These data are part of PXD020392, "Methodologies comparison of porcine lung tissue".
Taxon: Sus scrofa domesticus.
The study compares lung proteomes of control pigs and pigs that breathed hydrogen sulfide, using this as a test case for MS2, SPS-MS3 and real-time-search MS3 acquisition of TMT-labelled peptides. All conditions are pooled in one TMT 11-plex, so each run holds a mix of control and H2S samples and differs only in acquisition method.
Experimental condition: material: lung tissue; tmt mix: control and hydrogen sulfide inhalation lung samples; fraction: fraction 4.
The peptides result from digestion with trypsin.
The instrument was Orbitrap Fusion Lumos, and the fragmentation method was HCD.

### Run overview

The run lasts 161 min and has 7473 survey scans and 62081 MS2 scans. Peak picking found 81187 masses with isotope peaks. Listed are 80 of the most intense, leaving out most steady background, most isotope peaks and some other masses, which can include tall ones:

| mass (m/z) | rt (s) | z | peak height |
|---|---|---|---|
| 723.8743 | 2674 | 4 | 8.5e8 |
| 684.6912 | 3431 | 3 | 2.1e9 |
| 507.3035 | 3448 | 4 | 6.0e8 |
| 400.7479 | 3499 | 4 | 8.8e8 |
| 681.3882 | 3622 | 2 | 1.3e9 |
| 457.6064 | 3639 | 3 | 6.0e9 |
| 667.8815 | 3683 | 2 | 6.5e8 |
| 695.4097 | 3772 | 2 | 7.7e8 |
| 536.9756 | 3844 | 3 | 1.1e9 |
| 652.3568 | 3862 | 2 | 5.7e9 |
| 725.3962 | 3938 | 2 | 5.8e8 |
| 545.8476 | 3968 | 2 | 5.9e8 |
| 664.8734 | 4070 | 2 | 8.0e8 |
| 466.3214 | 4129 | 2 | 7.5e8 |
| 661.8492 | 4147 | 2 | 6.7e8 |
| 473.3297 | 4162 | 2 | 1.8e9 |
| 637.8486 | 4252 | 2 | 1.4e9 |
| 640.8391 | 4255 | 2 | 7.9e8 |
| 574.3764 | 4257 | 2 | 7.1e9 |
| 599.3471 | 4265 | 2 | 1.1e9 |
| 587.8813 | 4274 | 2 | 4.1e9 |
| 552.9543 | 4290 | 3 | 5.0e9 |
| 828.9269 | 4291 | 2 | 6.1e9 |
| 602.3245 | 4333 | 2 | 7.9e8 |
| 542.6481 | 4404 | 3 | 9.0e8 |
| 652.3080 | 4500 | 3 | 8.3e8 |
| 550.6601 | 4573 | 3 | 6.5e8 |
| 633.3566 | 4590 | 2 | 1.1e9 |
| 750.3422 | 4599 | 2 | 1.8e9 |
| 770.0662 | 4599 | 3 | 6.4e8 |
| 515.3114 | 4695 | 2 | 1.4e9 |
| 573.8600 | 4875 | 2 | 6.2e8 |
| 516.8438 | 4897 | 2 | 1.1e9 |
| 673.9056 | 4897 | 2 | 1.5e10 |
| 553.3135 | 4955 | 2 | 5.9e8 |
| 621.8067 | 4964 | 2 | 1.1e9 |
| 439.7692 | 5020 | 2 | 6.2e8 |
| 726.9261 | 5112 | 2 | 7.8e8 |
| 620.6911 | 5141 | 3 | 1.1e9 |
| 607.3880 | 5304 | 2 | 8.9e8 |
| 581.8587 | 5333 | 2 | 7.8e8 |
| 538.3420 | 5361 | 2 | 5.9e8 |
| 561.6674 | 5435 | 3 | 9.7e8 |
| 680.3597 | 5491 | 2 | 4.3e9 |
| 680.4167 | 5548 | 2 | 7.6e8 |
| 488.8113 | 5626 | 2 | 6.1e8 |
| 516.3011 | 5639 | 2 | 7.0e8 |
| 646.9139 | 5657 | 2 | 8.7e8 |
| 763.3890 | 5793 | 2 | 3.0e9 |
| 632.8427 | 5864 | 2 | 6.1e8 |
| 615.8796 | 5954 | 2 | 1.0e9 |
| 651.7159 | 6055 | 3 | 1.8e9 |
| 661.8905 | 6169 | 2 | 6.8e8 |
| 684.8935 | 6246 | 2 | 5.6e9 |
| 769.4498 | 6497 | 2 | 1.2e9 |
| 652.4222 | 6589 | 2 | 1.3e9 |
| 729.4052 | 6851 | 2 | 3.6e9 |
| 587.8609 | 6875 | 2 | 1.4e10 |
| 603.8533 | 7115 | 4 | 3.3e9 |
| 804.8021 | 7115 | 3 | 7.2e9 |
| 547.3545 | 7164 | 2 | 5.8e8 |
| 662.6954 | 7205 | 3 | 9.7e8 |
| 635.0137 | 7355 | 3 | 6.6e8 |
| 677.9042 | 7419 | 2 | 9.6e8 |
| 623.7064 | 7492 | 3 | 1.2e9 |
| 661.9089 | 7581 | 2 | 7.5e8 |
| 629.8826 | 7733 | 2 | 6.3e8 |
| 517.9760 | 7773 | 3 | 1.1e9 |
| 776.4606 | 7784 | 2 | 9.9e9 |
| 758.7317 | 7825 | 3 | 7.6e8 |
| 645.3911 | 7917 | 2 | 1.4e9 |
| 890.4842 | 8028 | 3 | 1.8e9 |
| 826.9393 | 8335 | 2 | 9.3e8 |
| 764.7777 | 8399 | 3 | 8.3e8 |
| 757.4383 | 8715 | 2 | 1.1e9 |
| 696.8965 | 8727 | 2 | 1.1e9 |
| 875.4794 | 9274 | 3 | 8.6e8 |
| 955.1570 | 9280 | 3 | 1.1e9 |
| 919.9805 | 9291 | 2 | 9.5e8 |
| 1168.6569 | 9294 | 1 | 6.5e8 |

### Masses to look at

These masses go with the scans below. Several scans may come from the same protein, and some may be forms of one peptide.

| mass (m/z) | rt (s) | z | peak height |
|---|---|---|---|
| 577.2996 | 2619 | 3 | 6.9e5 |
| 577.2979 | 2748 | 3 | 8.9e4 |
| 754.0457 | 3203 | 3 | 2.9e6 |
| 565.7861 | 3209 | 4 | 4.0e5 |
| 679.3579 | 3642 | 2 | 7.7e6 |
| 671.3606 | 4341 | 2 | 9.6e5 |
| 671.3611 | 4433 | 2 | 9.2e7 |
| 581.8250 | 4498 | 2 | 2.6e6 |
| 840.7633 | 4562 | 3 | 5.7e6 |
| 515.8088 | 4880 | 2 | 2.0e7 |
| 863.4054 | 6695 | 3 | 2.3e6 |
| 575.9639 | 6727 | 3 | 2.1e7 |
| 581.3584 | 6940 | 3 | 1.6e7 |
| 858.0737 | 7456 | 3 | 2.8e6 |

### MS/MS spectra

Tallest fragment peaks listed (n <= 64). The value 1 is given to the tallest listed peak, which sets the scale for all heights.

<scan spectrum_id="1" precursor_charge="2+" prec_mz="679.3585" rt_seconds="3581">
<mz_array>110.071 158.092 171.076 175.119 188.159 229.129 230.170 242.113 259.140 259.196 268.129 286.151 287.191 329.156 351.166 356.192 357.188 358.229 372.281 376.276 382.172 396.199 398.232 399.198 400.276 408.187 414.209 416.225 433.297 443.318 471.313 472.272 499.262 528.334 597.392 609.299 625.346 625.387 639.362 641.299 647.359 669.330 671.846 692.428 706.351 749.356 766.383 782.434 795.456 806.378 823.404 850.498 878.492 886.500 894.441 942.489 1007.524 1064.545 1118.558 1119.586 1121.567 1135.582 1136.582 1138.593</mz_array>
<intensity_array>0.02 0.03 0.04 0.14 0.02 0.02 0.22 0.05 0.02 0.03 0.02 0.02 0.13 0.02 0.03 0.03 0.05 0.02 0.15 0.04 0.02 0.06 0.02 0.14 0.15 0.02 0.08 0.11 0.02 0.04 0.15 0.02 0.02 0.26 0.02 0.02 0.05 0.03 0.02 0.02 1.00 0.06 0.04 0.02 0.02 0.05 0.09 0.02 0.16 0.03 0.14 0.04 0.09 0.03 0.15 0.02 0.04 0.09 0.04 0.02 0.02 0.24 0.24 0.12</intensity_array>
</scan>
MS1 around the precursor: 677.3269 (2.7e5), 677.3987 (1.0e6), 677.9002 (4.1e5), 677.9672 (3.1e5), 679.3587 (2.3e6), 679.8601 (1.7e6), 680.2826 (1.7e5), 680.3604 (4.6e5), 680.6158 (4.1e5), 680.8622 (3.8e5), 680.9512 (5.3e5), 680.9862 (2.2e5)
Ion assignments: 175.119 [y1], 416.225 [y4], 287.191 [b1], 400.276 [b2], 471.313 [b3], 528.334 [b4], 625.387 [b5], 795.456 [b7], 942.489 [b8], 158.092 [y1-NH3], 229.129 [y2-NH3], 286.151 [y3-NH3], 399.198 [y4-NH3], 499.262 [y5-CH4SO], 669.330 [y7-CH4SO], 766.383 [y8-CH4SO], 823.404 [y9-CH4SO], 894.441 [y10-CH4SO], 1007.524 [y11-CH4SO], 878.492 [b8-CH4SO], 259.196 [a1], 372.281 [a2], 443.318 [a3], 597.392 [a5], 647.359 [precursor-CH4SO^2], 242.113 [P[+15.9949]GA internal], 268.129 [GPP[+15.9949] internal], 230.170 [intact tag]
Peptide candidates:
* [+229.1629]-GLAGPP[+15.9949]GM[+15.9949]P[+15.9949]GAR | 0.75

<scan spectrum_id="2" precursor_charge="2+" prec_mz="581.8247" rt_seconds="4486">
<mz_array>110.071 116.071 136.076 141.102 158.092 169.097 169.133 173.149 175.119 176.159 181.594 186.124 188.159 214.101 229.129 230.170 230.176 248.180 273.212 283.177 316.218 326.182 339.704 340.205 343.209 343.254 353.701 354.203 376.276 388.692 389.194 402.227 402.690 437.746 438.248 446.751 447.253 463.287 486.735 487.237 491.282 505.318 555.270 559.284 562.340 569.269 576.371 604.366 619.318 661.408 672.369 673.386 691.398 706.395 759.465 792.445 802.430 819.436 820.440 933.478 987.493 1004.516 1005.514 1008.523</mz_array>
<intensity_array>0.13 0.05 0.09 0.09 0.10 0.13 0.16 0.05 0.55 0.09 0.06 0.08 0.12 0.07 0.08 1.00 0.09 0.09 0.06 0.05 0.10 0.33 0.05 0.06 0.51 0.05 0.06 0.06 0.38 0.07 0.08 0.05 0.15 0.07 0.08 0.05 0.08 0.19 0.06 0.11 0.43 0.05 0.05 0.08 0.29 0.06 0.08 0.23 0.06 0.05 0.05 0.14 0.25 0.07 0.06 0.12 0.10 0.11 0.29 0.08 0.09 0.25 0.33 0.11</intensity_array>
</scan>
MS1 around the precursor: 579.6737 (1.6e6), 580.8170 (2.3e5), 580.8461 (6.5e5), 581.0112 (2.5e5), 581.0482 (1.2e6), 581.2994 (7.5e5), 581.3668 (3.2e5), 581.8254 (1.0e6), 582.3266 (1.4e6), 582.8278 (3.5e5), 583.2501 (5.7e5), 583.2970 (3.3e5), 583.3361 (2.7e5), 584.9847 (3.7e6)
Ion assignments: 175.119 [y1], 343.209 [y3], 559.284 [y5], 672.369 [y6], 819.436 [y7], 491.282 [b2], 604.366 [b3], 691.398 [b4], 820.440 [b5], 158.092 [y1-NH3], 229.129 [y2-NH3], 326.182 [y3-NH3], 673.386 [b4-H2O], 802.430 [b5-H2O], 316.218 [a1], 463.287 [a2], 576.371 [a3], 792.445 [a5], 230.170 [intact tag]
Peptide candidates:
* [+229.1629]-NFISEPAR | 0.99

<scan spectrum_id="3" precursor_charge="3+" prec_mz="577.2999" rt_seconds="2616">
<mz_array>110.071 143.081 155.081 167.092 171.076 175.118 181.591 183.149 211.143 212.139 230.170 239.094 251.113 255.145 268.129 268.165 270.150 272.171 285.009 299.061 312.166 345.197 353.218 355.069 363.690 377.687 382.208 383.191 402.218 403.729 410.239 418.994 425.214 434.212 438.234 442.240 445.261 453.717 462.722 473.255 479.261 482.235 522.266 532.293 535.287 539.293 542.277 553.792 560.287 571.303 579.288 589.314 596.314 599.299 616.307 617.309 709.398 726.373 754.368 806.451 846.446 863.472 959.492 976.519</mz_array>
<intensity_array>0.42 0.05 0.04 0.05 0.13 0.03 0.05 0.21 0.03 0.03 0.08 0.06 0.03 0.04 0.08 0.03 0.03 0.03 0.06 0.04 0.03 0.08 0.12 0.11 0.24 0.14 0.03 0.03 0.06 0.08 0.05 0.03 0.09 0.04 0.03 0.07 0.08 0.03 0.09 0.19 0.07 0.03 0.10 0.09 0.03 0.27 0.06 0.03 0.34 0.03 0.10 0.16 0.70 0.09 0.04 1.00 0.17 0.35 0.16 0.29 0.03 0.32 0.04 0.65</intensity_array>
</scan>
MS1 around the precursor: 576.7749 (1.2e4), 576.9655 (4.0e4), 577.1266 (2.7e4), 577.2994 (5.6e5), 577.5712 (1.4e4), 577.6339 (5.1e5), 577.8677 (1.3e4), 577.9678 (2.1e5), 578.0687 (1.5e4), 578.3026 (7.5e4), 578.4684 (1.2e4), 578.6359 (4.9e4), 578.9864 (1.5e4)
Ion assignments: 175.118 [y1], 272.171 [y2], 442.240 [y4], 539.293 [y5], 270.150 [y5^2], 596.314 [y6], 709.398 [y7], 806.451 [y8], 403.729 [y8^2], 863.472 [y9], 976.519 [y10], 345.197 [b1], 402.218 [b2], 473.255 [b3], 560.287 [b4], 617.309 [b5], 754.368 [b6], 377.687 [b6^2], 434.212 [b7^2], 462.722 [b8^2], 255.145 [y2-NH3], 312.166 [y3-NH3], 425.214 [y4-NH3], 522.266 [y5-NH3], 579.288 [y6-NH3], 846.446 [y9-NH3], 959.492 [y10-NH3], 542.277 [b4-H2O], 599.299 [b5-H2O], 453.717 [b8-H2O^2], 445.261 [a3], 532.293 [a4], 589.314 [a5], 726.373 [a6], 143.081 [P[+15.9949]G-CO internal], 155.081 [GP internal], 171.076 [P[+15.9949]G internal], 183.149 [PI-CO internal], 211.143 [PI internal], 251.113 [HP[+15.9949] internal], 268.129 [P[+15.9949]GP internal], 268.165 [GPI internal], 438.234 [P[+15.9949]GPIG internal], 535.287 [P[+15.9949]GPIGP internal], 110.071 [imm H], 230.170 [intact tag]
Peptide candidates:
* [+229.1629]-DGASGHP[+15.9949]GPIGPP[+15.9949]GPR | 0.75

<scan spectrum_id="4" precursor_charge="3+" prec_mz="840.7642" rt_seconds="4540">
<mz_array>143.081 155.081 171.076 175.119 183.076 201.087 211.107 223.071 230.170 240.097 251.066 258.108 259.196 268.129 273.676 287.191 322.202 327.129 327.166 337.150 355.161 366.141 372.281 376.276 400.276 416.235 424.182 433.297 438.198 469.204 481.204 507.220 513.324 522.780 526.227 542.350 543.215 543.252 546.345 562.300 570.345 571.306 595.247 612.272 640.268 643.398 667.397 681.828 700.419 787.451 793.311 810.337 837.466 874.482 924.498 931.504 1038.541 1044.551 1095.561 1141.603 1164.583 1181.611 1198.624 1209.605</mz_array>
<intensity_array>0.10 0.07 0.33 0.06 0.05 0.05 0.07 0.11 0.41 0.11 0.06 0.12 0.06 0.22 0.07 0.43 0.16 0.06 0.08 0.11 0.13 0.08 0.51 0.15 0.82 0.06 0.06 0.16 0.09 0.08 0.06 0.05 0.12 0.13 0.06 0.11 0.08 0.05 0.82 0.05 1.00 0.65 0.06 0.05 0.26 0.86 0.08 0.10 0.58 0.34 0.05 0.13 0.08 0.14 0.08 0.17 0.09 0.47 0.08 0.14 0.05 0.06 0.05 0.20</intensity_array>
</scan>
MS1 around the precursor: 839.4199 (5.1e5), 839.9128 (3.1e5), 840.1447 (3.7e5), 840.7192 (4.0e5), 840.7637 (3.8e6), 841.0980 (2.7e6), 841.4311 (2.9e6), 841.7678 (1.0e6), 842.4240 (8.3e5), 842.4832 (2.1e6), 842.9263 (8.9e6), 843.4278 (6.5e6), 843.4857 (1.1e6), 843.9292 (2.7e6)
Ion assignments: 376.276 [y1], 433.297 [y2], 546.345 [y3], 273.676 [y3^2], 643.398 [y4], 322.202 [y4^2], 700.419 [y5], 787.451 [y6], 874.482 [y7], 931.504 [y8], 1044.551 [y9], 522.780 [y9^2], 1141.603 [y10], 571.306 [y10^2], 1198.624 [y11], 287.191 [b1], 400.276 [b2], 513.324 [b3], 570.345 [b4], 667.397 [b5], 837.466 [b7], 924.498 [b8], 1038.541 [b9], 1095.561 [b10], 1209.605 [b11], 562.300 [y10-H2O^2], 259.196 [a1], 372.281 [a2], 542.350 [a4], 1181.611 [a11], 143.081 [P[+15.9949]G-CO internal], 155.081 [GP internal], 171.076 [P[+15.9949]G internal], 211.107 [PP[+15.9949] internal], 240.097 [P[+15.9949]GS-H2O internal], 258.108 [P[+15.9949]GS internal], 268.129 [P[+15.9949]GP internal], 355.161 [PP[+15.9949]GS internal], 438.198 [P[+15.9949]GPP[+15.9949]G internal], 469.204 [PP[+15.9949]GSN internal], 526.227 [PP[+15.9949]GSNG internal], 543.215 [P[+15.9949]GSNGN internal], 230.170 [intact tag]
Peptide candidates:
* [+229.1629]-GLP[+15.9949]GPP[+15.9949]GSNGNP[+15.9949]GPP[+15.9949]GSSGPP[+15.9949]GK[+229.1629] | 0.75

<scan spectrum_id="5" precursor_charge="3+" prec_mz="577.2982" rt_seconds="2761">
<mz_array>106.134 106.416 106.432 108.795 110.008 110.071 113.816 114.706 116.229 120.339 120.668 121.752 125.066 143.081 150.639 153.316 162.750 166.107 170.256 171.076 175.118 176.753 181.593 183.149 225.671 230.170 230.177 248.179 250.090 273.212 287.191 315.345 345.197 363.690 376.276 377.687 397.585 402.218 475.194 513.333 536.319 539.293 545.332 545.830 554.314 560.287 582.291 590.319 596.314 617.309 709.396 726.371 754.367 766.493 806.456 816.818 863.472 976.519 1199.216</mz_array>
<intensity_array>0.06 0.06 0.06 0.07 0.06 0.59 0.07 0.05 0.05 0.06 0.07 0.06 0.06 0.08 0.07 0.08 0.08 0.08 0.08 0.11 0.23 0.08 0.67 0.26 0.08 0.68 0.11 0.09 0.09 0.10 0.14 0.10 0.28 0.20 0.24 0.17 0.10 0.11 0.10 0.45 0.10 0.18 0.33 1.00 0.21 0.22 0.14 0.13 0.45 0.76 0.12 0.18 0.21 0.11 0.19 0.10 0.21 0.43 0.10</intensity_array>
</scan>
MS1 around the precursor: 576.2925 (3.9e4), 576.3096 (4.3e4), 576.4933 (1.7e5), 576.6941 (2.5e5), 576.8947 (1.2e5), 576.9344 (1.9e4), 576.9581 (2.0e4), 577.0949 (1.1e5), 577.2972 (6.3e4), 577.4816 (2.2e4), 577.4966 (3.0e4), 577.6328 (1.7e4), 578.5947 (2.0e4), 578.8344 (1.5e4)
Ion assignments: 175.118 [y1], 539.293 [y5], 596.314 [y6], 709.396 [y7], 806.456 [y8], 863.472 [y9], 976.519 [y10], 345.197 [b1], 402.218 [b2], 560.287 [b4], 617.309 [b5], 754.367 [b6], 377.687 [b6^2], 726.371 [a6], 110.071 [imm H], 230.170 [intact tag]
Peptide candidates:
* [+229.1629]-DGASGHP[+15.9949]GPIGPP[+15.9949]GPR | 0.65

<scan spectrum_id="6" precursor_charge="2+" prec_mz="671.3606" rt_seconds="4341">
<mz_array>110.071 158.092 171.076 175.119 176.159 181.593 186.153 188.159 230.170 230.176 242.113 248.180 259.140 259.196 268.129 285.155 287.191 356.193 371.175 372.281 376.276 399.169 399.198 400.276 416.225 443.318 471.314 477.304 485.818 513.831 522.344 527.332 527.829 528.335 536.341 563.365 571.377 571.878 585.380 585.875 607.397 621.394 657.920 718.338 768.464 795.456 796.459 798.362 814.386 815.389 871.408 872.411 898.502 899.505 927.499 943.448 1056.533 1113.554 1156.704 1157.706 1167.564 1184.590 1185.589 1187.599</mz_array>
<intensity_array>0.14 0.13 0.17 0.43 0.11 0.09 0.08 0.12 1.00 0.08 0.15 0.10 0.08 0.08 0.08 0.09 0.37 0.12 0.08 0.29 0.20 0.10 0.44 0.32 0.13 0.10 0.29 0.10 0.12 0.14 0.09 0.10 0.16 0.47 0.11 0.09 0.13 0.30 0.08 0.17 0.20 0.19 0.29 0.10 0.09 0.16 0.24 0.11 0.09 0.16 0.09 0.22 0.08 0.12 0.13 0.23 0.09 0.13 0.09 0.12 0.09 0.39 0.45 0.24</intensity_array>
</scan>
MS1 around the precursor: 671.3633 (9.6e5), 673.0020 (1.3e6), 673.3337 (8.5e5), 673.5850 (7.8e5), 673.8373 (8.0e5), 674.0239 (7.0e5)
Ion assignments: 175.119 [y1], 416.225 [y4], 814.386 [y8], 871.408 [y9], 287.191 [b1], 400.276 [b2], 471.314 [b3], 528.335 [b4], 795.456 [b7], 158.092 [y1-NH3], 399.198 [y4-NH3], 259.196 [a1], 372.281 [a2], 443.318 [a3], 242.113 [P[+15.9949]GA internal], 268.129 [GPP[+15.9949] internal], 399.169 [PP[+15.9949]GM internal], 230.170 [intact tag]
Peptide candidates:
* [+229.1629]-GLAGPP[+15.9949]GMP[+15.9949]GAR | 0.65

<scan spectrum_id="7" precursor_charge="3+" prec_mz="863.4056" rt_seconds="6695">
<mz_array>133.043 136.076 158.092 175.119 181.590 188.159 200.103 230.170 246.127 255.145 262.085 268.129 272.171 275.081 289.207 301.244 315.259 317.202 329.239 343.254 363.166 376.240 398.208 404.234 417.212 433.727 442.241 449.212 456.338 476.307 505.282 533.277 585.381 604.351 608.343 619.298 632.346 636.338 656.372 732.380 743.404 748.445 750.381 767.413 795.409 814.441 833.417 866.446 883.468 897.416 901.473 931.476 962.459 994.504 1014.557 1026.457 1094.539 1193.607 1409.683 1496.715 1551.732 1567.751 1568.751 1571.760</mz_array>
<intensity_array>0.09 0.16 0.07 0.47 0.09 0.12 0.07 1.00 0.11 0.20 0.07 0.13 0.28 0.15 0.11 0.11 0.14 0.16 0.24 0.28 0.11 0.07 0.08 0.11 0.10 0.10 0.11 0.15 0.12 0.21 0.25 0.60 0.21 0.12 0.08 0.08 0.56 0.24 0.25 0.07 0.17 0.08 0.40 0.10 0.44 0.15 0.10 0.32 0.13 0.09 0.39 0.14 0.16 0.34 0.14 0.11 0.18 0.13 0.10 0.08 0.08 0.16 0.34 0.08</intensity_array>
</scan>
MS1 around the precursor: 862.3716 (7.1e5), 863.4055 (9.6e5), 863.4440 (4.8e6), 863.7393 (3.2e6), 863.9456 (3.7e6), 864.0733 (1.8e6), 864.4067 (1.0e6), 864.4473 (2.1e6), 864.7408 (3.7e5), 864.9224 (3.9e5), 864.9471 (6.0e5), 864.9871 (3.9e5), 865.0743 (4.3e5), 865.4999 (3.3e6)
Ion assignments: 175.119 [y1], 272.171 [y2], 656.372 [y6], 743.404 [y7], 814.441 [y8], 901.473 [y9], 1014.557 [y10], 329.239 [b1], 476.307 [b2], 636.338 [b3], 750.381 [b4], 897.416 [b5], 1026.457 [b6], 158.092 [y1-NH3], 255.145 [y2-NH3], 883.468 [y9-H2O], 833.417 [b5-CH4SO], 962.459 [b6-CH4SO], 301.244 [a1], 608.343 [a3], 133.043 [imm C(cam)], 230.170 [intact tag]
Peptide candidates:
* [+229.1629]-VFC[+57.0215]NM[+15.9949]ETGETC[+57.0215]ISASPSTVPR | 0.99
Likely co-fragmented peptide: [+229.1629]-SSEVYAQLC[+57.0215]NVAR [z=2] - 404.234 [b2], 533.277 [b3], 619.298 [y5], 632.346 [b4], 732.380 [y6], 795.409 [b5], 866.446 [b6], 931.476 [y8], 994.504 [b7], 1094.539 [y9], 1193.607 [y10], 1409.683 [y12]

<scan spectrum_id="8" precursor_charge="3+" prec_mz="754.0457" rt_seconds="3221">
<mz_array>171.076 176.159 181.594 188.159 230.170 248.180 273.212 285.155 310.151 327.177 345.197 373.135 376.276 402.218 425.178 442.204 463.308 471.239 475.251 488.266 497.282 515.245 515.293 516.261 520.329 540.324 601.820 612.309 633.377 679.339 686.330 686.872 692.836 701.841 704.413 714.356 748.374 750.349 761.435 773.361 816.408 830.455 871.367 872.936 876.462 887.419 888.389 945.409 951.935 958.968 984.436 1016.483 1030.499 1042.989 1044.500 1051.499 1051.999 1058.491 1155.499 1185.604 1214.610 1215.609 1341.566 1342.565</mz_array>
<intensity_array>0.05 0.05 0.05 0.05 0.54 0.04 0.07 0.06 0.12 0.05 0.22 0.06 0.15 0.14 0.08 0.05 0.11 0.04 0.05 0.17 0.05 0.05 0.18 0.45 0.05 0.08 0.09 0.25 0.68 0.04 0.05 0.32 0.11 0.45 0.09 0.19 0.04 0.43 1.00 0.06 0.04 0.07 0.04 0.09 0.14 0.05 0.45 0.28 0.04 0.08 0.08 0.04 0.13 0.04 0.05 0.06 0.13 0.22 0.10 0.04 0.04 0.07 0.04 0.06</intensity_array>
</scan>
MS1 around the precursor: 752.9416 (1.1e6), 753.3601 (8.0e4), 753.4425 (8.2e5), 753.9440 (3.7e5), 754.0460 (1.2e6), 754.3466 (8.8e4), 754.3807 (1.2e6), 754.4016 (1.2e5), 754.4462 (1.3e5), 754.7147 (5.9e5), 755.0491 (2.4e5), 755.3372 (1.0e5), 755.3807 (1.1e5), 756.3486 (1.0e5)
Ion assignments: 376.276 [y1], 463.308 [y2], 520.329 [y3], 633.377 [y4], 704.413 [y5], 761.435 [y6], 876.462 [y7], 601.820 [y10^2], 686.872 [y12^2], 816.408 [y15^2], 872.936 [y16^2], 345.197 [b1], 402.218 [b2], 516.261 [b3], 686.330 [b5], 773.361 [b6], 888.389 [b7], 945.409 [b8], 1058.491 [b9], 692.836 [b12^2], 750.349 [b13^2], 1185.604 [y10-NH3], 871.367 [b7-NH3], 488.266 [a3], 1030.499 [a9], 748.374 [precursor-NH3^3], 171.076 [P[+15.9949]G internal], 327.177 [P[+15.9949]GR internal], 373.135 [P[+15.9949]GSD internal], 442.204 [P[+15.9949]GRD internal], 230.170 [intact tag]
Peptide candidates:
* [+229.1629]-DGNP[+15.9949]GSDGLP[+15.9949]GRDGAP[+15.9949]GSK[+229.1629] | 0.75

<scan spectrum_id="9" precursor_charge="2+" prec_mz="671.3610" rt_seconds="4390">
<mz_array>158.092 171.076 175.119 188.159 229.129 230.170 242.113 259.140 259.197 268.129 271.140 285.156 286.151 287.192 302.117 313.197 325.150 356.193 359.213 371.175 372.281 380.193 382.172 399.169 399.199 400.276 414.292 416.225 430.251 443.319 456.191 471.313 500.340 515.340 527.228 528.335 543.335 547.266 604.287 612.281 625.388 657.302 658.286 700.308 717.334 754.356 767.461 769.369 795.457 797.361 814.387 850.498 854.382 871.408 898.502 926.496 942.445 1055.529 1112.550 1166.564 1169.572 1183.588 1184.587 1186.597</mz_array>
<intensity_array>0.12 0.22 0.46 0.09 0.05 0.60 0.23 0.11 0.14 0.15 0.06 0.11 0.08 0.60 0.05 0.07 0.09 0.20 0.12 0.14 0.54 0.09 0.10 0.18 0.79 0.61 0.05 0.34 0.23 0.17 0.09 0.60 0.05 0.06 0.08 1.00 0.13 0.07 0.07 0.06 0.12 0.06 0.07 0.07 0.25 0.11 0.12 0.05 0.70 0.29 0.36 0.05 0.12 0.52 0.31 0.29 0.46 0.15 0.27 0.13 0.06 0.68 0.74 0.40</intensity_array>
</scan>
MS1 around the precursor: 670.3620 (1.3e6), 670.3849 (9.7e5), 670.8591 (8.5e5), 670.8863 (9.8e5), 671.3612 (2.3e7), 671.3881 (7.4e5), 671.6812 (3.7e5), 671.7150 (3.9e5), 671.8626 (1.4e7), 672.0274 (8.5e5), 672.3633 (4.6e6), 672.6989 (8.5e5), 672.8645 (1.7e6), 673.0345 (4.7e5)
Ion assignments: 175.119 [y1], 416.225 [y4], 547.266 [y5], 604.287 [y6], 717.334 [y7], 814.387 [y8], 871.408 [y9], 942.445 [y10], 1055.529 [y11], 287.192 [b1], 400.276 [b2], 471.313 [b3], 528.335 [b4], 625.388 [b5], 795.457 [b7], 926.496 [b8], 158.092 [y1-NH3], 229.129 [y2-NH3], 286.151 [y3-NH3], 399.199 [y4-NH3], 700.308 [y7-NH3], 797.361 [y8-NH3], 854.382 [y9-NH3], 259.197 [a1], 372.281 [a2], 443.319 [a3], 500.340 [a4], 767.461 [a7], 898.502 [a8], 171.076 [P[+15.9949]G internal], 242.113 [P[+15.9949]GA internal], 268.129 [GPP[+15.9949] internal], 302.117 [P[+15.9949]GM internal], 325.150 [GPP[+15.9949]G internal], 399.169 [PP[+15.9949]GM internal], 230.170 [intact tag]
Peptide candidates:
* [+229.1629]-GLAGPP[+15.9949]GMP[+15.9949]GAR | 0.75

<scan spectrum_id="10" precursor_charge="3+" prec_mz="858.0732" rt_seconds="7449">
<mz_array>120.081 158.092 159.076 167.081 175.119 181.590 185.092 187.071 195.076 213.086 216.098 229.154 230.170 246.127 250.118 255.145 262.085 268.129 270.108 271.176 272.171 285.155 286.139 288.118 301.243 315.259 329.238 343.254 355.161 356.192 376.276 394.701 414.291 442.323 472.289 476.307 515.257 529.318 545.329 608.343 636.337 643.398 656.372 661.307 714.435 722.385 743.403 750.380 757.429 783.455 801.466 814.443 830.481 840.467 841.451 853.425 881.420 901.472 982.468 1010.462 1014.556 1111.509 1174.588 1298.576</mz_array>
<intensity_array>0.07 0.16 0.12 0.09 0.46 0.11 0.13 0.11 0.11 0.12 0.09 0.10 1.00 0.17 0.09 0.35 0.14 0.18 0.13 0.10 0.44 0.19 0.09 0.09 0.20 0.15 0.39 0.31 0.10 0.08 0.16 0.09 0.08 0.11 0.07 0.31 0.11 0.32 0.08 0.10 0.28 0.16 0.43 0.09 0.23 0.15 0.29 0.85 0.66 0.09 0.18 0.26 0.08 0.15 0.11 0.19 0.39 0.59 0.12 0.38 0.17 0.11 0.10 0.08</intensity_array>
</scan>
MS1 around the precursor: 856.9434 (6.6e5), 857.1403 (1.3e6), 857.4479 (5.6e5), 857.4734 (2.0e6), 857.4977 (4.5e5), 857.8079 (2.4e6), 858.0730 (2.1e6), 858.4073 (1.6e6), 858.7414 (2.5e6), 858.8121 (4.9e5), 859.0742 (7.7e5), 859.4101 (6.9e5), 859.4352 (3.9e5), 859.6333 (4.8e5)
Against scan 7, this peptide measures about 16.00 Da lighter. Shared peaks include that scan's b4, y1, y2, y6, y7, y8, y9 and y10. Shifted by that mass: that scan's b5 to 881.420, b6 to 1010.462.
Ion assignments: 175.119 [y1], 272.171 [y2], 472.289 [y4], 656.372 [y6], 743.403 [y7], 814.443 [y8], 901.472 [y9], 1014.556 [y10], 1174.588 [y11], 329.238 [b1], 476.307 [b2], 636.337 [b3], 750.380 [b4], 881.420 [b5], 1010.462 [b6], 1111.509 [b7], 158.092 [y1-NH3], 255.145 [y2-NH3], 301.243 [a1], 608.343 [a3], 722.385 [a4], 853.425 [a5], 982.468 [a6], 159.076 [TG internal], 167.081 [SP-H2O internal], 185.092 [SP internal], 187.071 [GE internal], 262.085 [TC[+57.0215] internal], 268.129 [PST-H2O internal], 270.108 [ETG-H2O internal], 286.139 [PST internal], 288.118 [ETG internal], 120.081 [imm F], 230.170 [intact tag]
Peptide candidates:
* [+229.1629]-VFC[+57.0215]NMETGETC[+57.0215]ISASPSTVPR | 0.99

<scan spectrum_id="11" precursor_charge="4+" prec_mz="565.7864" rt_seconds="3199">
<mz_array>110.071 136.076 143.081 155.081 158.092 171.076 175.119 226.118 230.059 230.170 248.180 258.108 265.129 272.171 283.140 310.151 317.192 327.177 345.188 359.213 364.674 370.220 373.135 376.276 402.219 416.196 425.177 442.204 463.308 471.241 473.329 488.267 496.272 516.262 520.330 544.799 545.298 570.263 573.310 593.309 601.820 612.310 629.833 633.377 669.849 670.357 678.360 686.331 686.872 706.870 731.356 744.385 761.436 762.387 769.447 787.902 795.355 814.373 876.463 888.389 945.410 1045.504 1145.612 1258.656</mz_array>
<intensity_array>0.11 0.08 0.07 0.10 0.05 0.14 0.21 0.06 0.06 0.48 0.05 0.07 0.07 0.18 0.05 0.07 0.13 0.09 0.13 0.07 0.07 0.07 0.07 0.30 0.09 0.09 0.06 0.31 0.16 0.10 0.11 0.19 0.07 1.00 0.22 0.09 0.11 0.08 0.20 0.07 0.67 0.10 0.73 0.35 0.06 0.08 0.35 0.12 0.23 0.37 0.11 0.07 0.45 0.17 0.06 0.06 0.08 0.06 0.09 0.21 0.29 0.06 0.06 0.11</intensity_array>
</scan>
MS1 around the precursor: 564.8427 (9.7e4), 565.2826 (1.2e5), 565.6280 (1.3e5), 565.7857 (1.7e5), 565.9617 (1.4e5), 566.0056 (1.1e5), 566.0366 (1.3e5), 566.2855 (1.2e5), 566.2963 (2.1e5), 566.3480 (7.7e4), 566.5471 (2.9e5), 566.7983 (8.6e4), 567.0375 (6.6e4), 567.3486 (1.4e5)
Ion assignments: 376.276 [y1], 463.308 [y2], 520.330 [y3], 633.377 [y4], 317.192 [y4^2], 761.436 [y6], 876.463 [y7], 545.298 [y9^2], 601.820 [y10^2], 686.872 [y12^2], 744.385 [y13^2], 787.902 [y14^2], 402.219 [b2], 516.262 [b3], 686.331 [b5], 888.389 [b7], 945.410 [b8], 814.373 [b15^2], 593.309 [y10-NH3^2], 678.360 [y12-NH3^2], 488.267 [a3], 143.081 [P[+15.9949]G-CO internal], 171.076 [P[+15.9949]G internal], 258.108 [P[+15.9949]GS internal], 327.177 [P[+15.9949]GR internal], 373.135 [P[+15.9949]GSD internal], 442.204 [P[+15.9949]GRD internal], 570.263 [P[+15.9949]GRDGA internal], 230.170 [intact tag]
Peptide candidates:
* [+229.1629]-DGNP[+15.9949]GSDGLP[+15.9949]GRDGAP[+15.9949]GSK[+229.1629] | 0.75

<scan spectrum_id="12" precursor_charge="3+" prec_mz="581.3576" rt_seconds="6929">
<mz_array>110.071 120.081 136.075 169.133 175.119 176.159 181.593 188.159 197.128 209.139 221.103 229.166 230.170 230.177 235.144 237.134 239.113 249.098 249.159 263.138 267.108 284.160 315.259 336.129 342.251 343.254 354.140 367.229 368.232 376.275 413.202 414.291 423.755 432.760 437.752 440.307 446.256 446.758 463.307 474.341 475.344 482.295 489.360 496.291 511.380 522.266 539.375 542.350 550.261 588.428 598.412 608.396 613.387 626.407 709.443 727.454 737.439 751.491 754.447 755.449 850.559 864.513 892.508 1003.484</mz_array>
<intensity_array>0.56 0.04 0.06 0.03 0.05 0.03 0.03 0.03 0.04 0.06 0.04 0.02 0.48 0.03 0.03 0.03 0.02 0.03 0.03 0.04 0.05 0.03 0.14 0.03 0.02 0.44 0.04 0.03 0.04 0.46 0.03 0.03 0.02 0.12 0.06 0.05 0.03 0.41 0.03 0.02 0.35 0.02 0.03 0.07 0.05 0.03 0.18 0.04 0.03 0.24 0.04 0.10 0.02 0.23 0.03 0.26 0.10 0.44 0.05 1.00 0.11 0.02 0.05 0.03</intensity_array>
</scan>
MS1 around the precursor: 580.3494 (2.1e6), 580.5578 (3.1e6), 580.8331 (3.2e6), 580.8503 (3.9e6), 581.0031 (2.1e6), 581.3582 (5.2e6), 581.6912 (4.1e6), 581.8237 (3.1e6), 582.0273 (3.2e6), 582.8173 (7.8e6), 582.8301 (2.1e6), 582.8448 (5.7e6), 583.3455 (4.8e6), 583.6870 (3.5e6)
Ion assignments: 376.275 [y1], 475.344 [y2], 588.428 [y3], 751.491 [y4], 850.559 [y5], 343.254 [b1], 440.307 [b2], 539.375 [b3], 626.407 [b4], 755.449 [b5], 892.508 [b6], 446.758 [b6^2], 496.291 [b7^2], 608.396 [b4-H2O], 737.439 [b5-H2O], 437.752 [b6-H2O^2], 315.259 [a1], 511.380 [a3], 598.412 [a4], 727.454 [a5], 864.513 [a6], 169.133 [PV-CO internal], 197.128 [PV internal], 209.139 [HV-CO internal], 235.144 [VY-CO internal], 237.134 [HV internal], 239.113 [EH-CO internal], 249.098 [EH-H2O internal], 263.138 [VY internal], 267.108 [EH internal], 284.160 [PVS internal], 336.129 [SEH-H2O internal], 354.140 [SEH internal], 413.202 [PVSE internal], 550.261 [PVSEH internal], 110.071 [imm H], 136.075 [imm Y], 230.170 [intact tag]
Peptide candidates:
* [+229.1629]-LPVSEHVYLVK[+229.1629] | 0.99

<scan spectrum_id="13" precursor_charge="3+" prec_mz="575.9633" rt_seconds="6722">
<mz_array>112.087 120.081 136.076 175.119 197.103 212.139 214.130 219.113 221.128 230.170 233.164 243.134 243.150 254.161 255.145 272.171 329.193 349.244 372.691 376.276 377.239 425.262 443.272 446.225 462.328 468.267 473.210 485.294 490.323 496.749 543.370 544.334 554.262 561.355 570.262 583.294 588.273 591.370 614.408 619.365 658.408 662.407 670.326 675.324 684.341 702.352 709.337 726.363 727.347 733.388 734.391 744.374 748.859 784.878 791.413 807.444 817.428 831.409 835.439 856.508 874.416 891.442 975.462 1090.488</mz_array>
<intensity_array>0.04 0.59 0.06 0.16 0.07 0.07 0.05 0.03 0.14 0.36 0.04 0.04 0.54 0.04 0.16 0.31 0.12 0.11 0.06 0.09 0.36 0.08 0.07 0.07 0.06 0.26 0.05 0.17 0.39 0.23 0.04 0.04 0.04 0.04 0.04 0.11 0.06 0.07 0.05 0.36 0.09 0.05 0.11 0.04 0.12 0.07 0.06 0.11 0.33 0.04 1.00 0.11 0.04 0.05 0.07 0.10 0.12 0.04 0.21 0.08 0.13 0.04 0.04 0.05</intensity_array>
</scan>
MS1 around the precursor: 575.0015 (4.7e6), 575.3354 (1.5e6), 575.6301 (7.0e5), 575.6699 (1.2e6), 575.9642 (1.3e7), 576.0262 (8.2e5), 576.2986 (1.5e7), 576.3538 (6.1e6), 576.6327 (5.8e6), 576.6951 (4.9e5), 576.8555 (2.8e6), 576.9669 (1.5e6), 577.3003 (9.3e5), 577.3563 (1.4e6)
Ion assignments: 175.119 [y1], 272.171 [y2], 485.294 [y4], 243.150 [y4^2], 744.374 [y7], 372.691 [y7^2], 891.442 [y8], 446.225 [y8^2], 496.749 [y9^2], 554.262 [y10^2], 675.324 [y12^2], 377.239 [b1], 490.323 [b2], 619.365 [b3], 734.391 [b4], 835.439 [b5], 254.161 [y2-H2O], 255.145 [y2-NH3], 468.267 [y4-NH3], 583.294 [y5-NH3], 670.326 [y6-NH3], 726.363 [y7-H2O], 727.347 [y7-NH3], 874.416 [y8-NH3], 975.462 [y9-NH3], 1090.488 [y10-NH3], 817.428 [b5-H2O], 349.244 [a1], 462.328 [a2], 591.370 [a3], 807.444 [a5], 214.130 [GR internal], 243.134 [LE internal], 112.087 [imm R-NH3], 120.081 [imm F], 230.170 [intact tag]
Peptide candidates:
* [+229.1629]-FLEDTFGSDGRPR | 0.99

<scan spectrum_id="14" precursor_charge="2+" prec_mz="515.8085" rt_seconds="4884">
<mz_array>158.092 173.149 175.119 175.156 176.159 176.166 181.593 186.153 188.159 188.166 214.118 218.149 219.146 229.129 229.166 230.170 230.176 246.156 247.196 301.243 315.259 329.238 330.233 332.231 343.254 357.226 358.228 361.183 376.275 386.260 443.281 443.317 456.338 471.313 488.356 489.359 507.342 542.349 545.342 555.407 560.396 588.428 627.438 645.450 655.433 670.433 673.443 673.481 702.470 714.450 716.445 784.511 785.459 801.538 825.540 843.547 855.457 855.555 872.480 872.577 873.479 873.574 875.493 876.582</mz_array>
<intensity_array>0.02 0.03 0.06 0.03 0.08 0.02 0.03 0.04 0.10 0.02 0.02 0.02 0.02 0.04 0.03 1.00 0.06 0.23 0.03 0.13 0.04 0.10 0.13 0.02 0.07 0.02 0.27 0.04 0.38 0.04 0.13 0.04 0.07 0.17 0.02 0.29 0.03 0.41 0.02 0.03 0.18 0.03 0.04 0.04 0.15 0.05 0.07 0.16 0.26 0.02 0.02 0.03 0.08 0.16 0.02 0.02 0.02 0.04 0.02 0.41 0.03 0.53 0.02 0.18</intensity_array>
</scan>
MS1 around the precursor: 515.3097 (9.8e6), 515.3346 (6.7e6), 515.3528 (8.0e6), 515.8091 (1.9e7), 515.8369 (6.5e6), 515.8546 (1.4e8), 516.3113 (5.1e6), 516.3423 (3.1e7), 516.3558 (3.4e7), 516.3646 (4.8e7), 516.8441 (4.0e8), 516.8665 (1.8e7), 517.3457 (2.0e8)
Ion assignments: 175.119 [y1], 246.156 [y2], 361.183 [y3], 343.254 [b1], 456.338 [b2], 555.407 [b3], 670.433 [b4], 785.459 [b5], 158.092 [y1-NH3], 229.129 [y2-NH3], 315.259 [a1], 230.170 [intact tag]
Peptide candidates:
* [+229.1629]-LLVDDAR | 0.90

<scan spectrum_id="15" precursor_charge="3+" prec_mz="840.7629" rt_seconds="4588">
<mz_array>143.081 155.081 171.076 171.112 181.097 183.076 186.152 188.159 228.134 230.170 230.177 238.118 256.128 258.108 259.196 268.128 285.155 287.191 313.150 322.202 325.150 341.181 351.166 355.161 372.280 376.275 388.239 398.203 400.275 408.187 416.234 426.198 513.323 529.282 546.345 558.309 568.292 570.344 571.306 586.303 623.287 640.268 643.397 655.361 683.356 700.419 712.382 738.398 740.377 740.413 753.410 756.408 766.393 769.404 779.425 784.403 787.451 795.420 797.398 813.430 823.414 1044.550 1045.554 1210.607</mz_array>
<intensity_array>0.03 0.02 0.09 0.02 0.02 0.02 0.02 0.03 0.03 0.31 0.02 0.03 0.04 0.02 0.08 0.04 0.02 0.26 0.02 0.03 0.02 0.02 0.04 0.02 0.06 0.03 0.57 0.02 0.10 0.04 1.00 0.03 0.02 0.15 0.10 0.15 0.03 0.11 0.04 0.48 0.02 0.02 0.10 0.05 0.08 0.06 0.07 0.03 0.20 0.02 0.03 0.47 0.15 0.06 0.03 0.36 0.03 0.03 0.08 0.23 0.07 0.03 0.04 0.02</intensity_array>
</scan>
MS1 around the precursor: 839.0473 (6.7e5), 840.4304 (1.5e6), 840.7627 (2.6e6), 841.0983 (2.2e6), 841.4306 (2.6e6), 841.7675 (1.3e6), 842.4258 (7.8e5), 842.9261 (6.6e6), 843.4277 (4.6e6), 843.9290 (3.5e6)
Ion assignments: 376.275 [y1], 546.345 [y3], 643.397 [y4], 322.202 [y4^2], 700.419 [y5], 787.451 [y6], 1044.550 [y9], 571.306 [y10^2], 287.191 [b1], 400.275 [b2], 513.323 [b3], 570.344 [b4], 259.196 [a1], 372.280 [a2], 230.170 [intact tag], 1045.554 [y9 13C]
Peptide candidates:
* [+229.1629]-GLP[+15.9949]GPP[+15.9949]GSNGNP[+15.9949]GPP[+15.9949]GSSGPP[+15.9949]GK[+229.1629] | 0.65
* [+229.1629]-GLP[+15.9949]GP[+15.9949]P[+15.9949]GSNGNPGPP[+15.9949]GSSGPP[+15.9949]GK[+229.1629] | 0.05
These differ only in where the modification sits.

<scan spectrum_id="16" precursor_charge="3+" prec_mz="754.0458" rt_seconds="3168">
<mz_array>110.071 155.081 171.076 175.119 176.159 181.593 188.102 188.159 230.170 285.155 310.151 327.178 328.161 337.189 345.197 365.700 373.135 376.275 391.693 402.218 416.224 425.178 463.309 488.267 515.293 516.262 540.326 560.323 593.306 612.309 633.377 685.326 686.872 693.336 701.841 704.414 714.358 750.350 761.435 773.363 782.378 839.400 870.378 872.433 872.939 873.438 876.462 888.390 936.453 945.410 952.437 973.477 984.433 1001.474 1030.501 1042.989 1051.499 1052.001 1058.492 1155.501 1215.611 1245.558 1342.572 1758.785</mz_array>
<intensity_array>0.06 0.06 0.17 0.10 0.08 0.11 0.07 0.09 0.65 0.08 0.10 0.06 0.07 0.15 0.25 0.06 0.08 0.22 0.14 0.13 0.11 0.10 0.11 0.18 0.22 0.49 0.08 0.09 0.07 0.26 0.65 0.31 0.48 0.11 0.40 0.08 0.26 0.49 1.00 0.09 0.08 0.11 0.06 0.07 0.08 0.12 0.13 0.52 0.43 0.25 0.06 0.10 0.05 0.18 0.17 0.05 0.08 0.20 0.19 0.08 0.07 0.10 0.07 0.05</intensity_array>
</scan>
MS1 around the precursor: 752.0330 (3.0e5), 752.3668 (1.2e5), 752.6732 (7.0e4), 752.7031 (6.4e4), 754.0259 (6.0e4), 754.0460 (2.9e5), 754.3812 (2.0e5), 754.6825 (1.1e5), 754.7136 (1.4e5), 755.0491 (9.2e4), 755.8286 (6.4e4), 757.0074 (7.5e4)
Ion assignments: 376.275 [y1], 463.309 [y2], 633.377 [y4], 704.414 [y5], 761.435 [y6], 876.462 [y7], 686.872 [y12^2], 872.939 [y16^2], 345.197 [b1], 402.218 [b2], 516.262 [b3], 773.363 [b6], 888.390 [b7], 945.410 [b8], 1058.492 [b9], 750.350 [b13^2], 593.306 [y10-NH3^2], 870.378 [b7-H2O], 488.267 [a3], 1030.501 [a9], 171.076 [P[+15.9949]G internal], 327.178 [P[+15.9949]GR internal], 373.135 [P[+15.9949]GSD internal], 230.170 [intact tag], 873.438 [y16^2 13C]
Peptide candidates:
* [+229.1629]-DGNP[+15.9949]GSDGLP[+15.9949]GRDGAP[+15.9949]GSK[+229.1629] | 0.70

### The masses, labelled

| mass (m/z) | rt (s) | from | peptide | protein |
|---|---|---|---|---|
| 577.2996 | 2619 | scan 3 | [+229.1629]-DGASGHP[+15.9949]GPIGPP[+15.9949]GPR (uncertain) | COL3A1, if the peptide is right |
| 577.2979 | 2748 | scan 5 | [+229.1629]-DGASGHP[+15.9949]GPIGPP[+15.9949]GPR (uncertain) | COL3A1, if the peptide is right |
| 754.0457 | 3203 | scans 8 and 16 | [+229.1629]-DGNP[+15.9949]GSDGLP[+15.9949]GRDGAP[+15.9949]GSK[+229.1629] (uncertain) | COL3A1, if the peptide is right |
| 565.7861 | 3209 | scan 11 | [+229.1629]-DGNP[+15.9949]GSDGLP[+15.9949]GRDGAP[+15.9949]GSK[+229.1629] (uncertain) | COL3A1, if the peptide is right |
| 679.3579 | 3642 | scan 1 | [+229.1629]-GLAGPP[+15.9949]GM[+15.9949]P[+15.9949]GAR (uncertain) | COL3A1, if the peptide is right |
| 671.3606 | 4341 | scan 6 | [+229.1629]-GLAGPP[+15.9949]GMP[+15.9949]GAR (uncertain) | COL3A1, if the peptide is right |
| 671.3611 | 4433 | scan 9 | [+229.1629]-GLAGPP[+15.9949]GMP[+15.9949]GAR (uncertain) | COL3A1, if the peptide is right |
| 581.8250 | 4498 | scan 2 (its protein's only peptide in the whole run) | [+229.1629]-NFISEPAR | FCHSD2 (rests on one peptide) |
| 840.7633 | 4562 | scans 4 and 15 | [+229.1629]-GLP[+15.9949]GPP[+15.9949]GSNGNP[+15.9949]GPP[+15.9949]GSSGPP[+15.9949]GK[+229.1629] (uncertain) | COL3A1, if the peptide is right |
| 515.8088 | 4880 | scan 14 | [+229.1629]-LLVDDAR | MAN2B1 |
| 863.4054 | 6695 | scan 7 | [+229.1629]-VFC[+57.0215]NM[+15.9949]ETGETC[+57.0215]ISASPSTVPR | COL3A1 |
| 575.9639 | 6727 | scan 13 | [+229.1629]-FLEDTFGSDGRPR | MAN2B1 |
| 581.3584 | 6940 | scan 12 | [+229.1629]-LPVSEHVYLVK[+229.1629] | MAN2B1 |
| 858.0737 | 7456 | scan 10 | [+229.1629]-VFC[+57.0215]NMETGETC[+57.0215]ISASPSTVPR | COL3A1 |

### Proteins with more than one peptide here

- Scans 12, 13 and 14: 3 peptides of Alpha-mannosidase (MAN2B1, A0A8D1TJ83). These scans cover residues 179-191, 543-553 and 828-834 of its 1036 residues.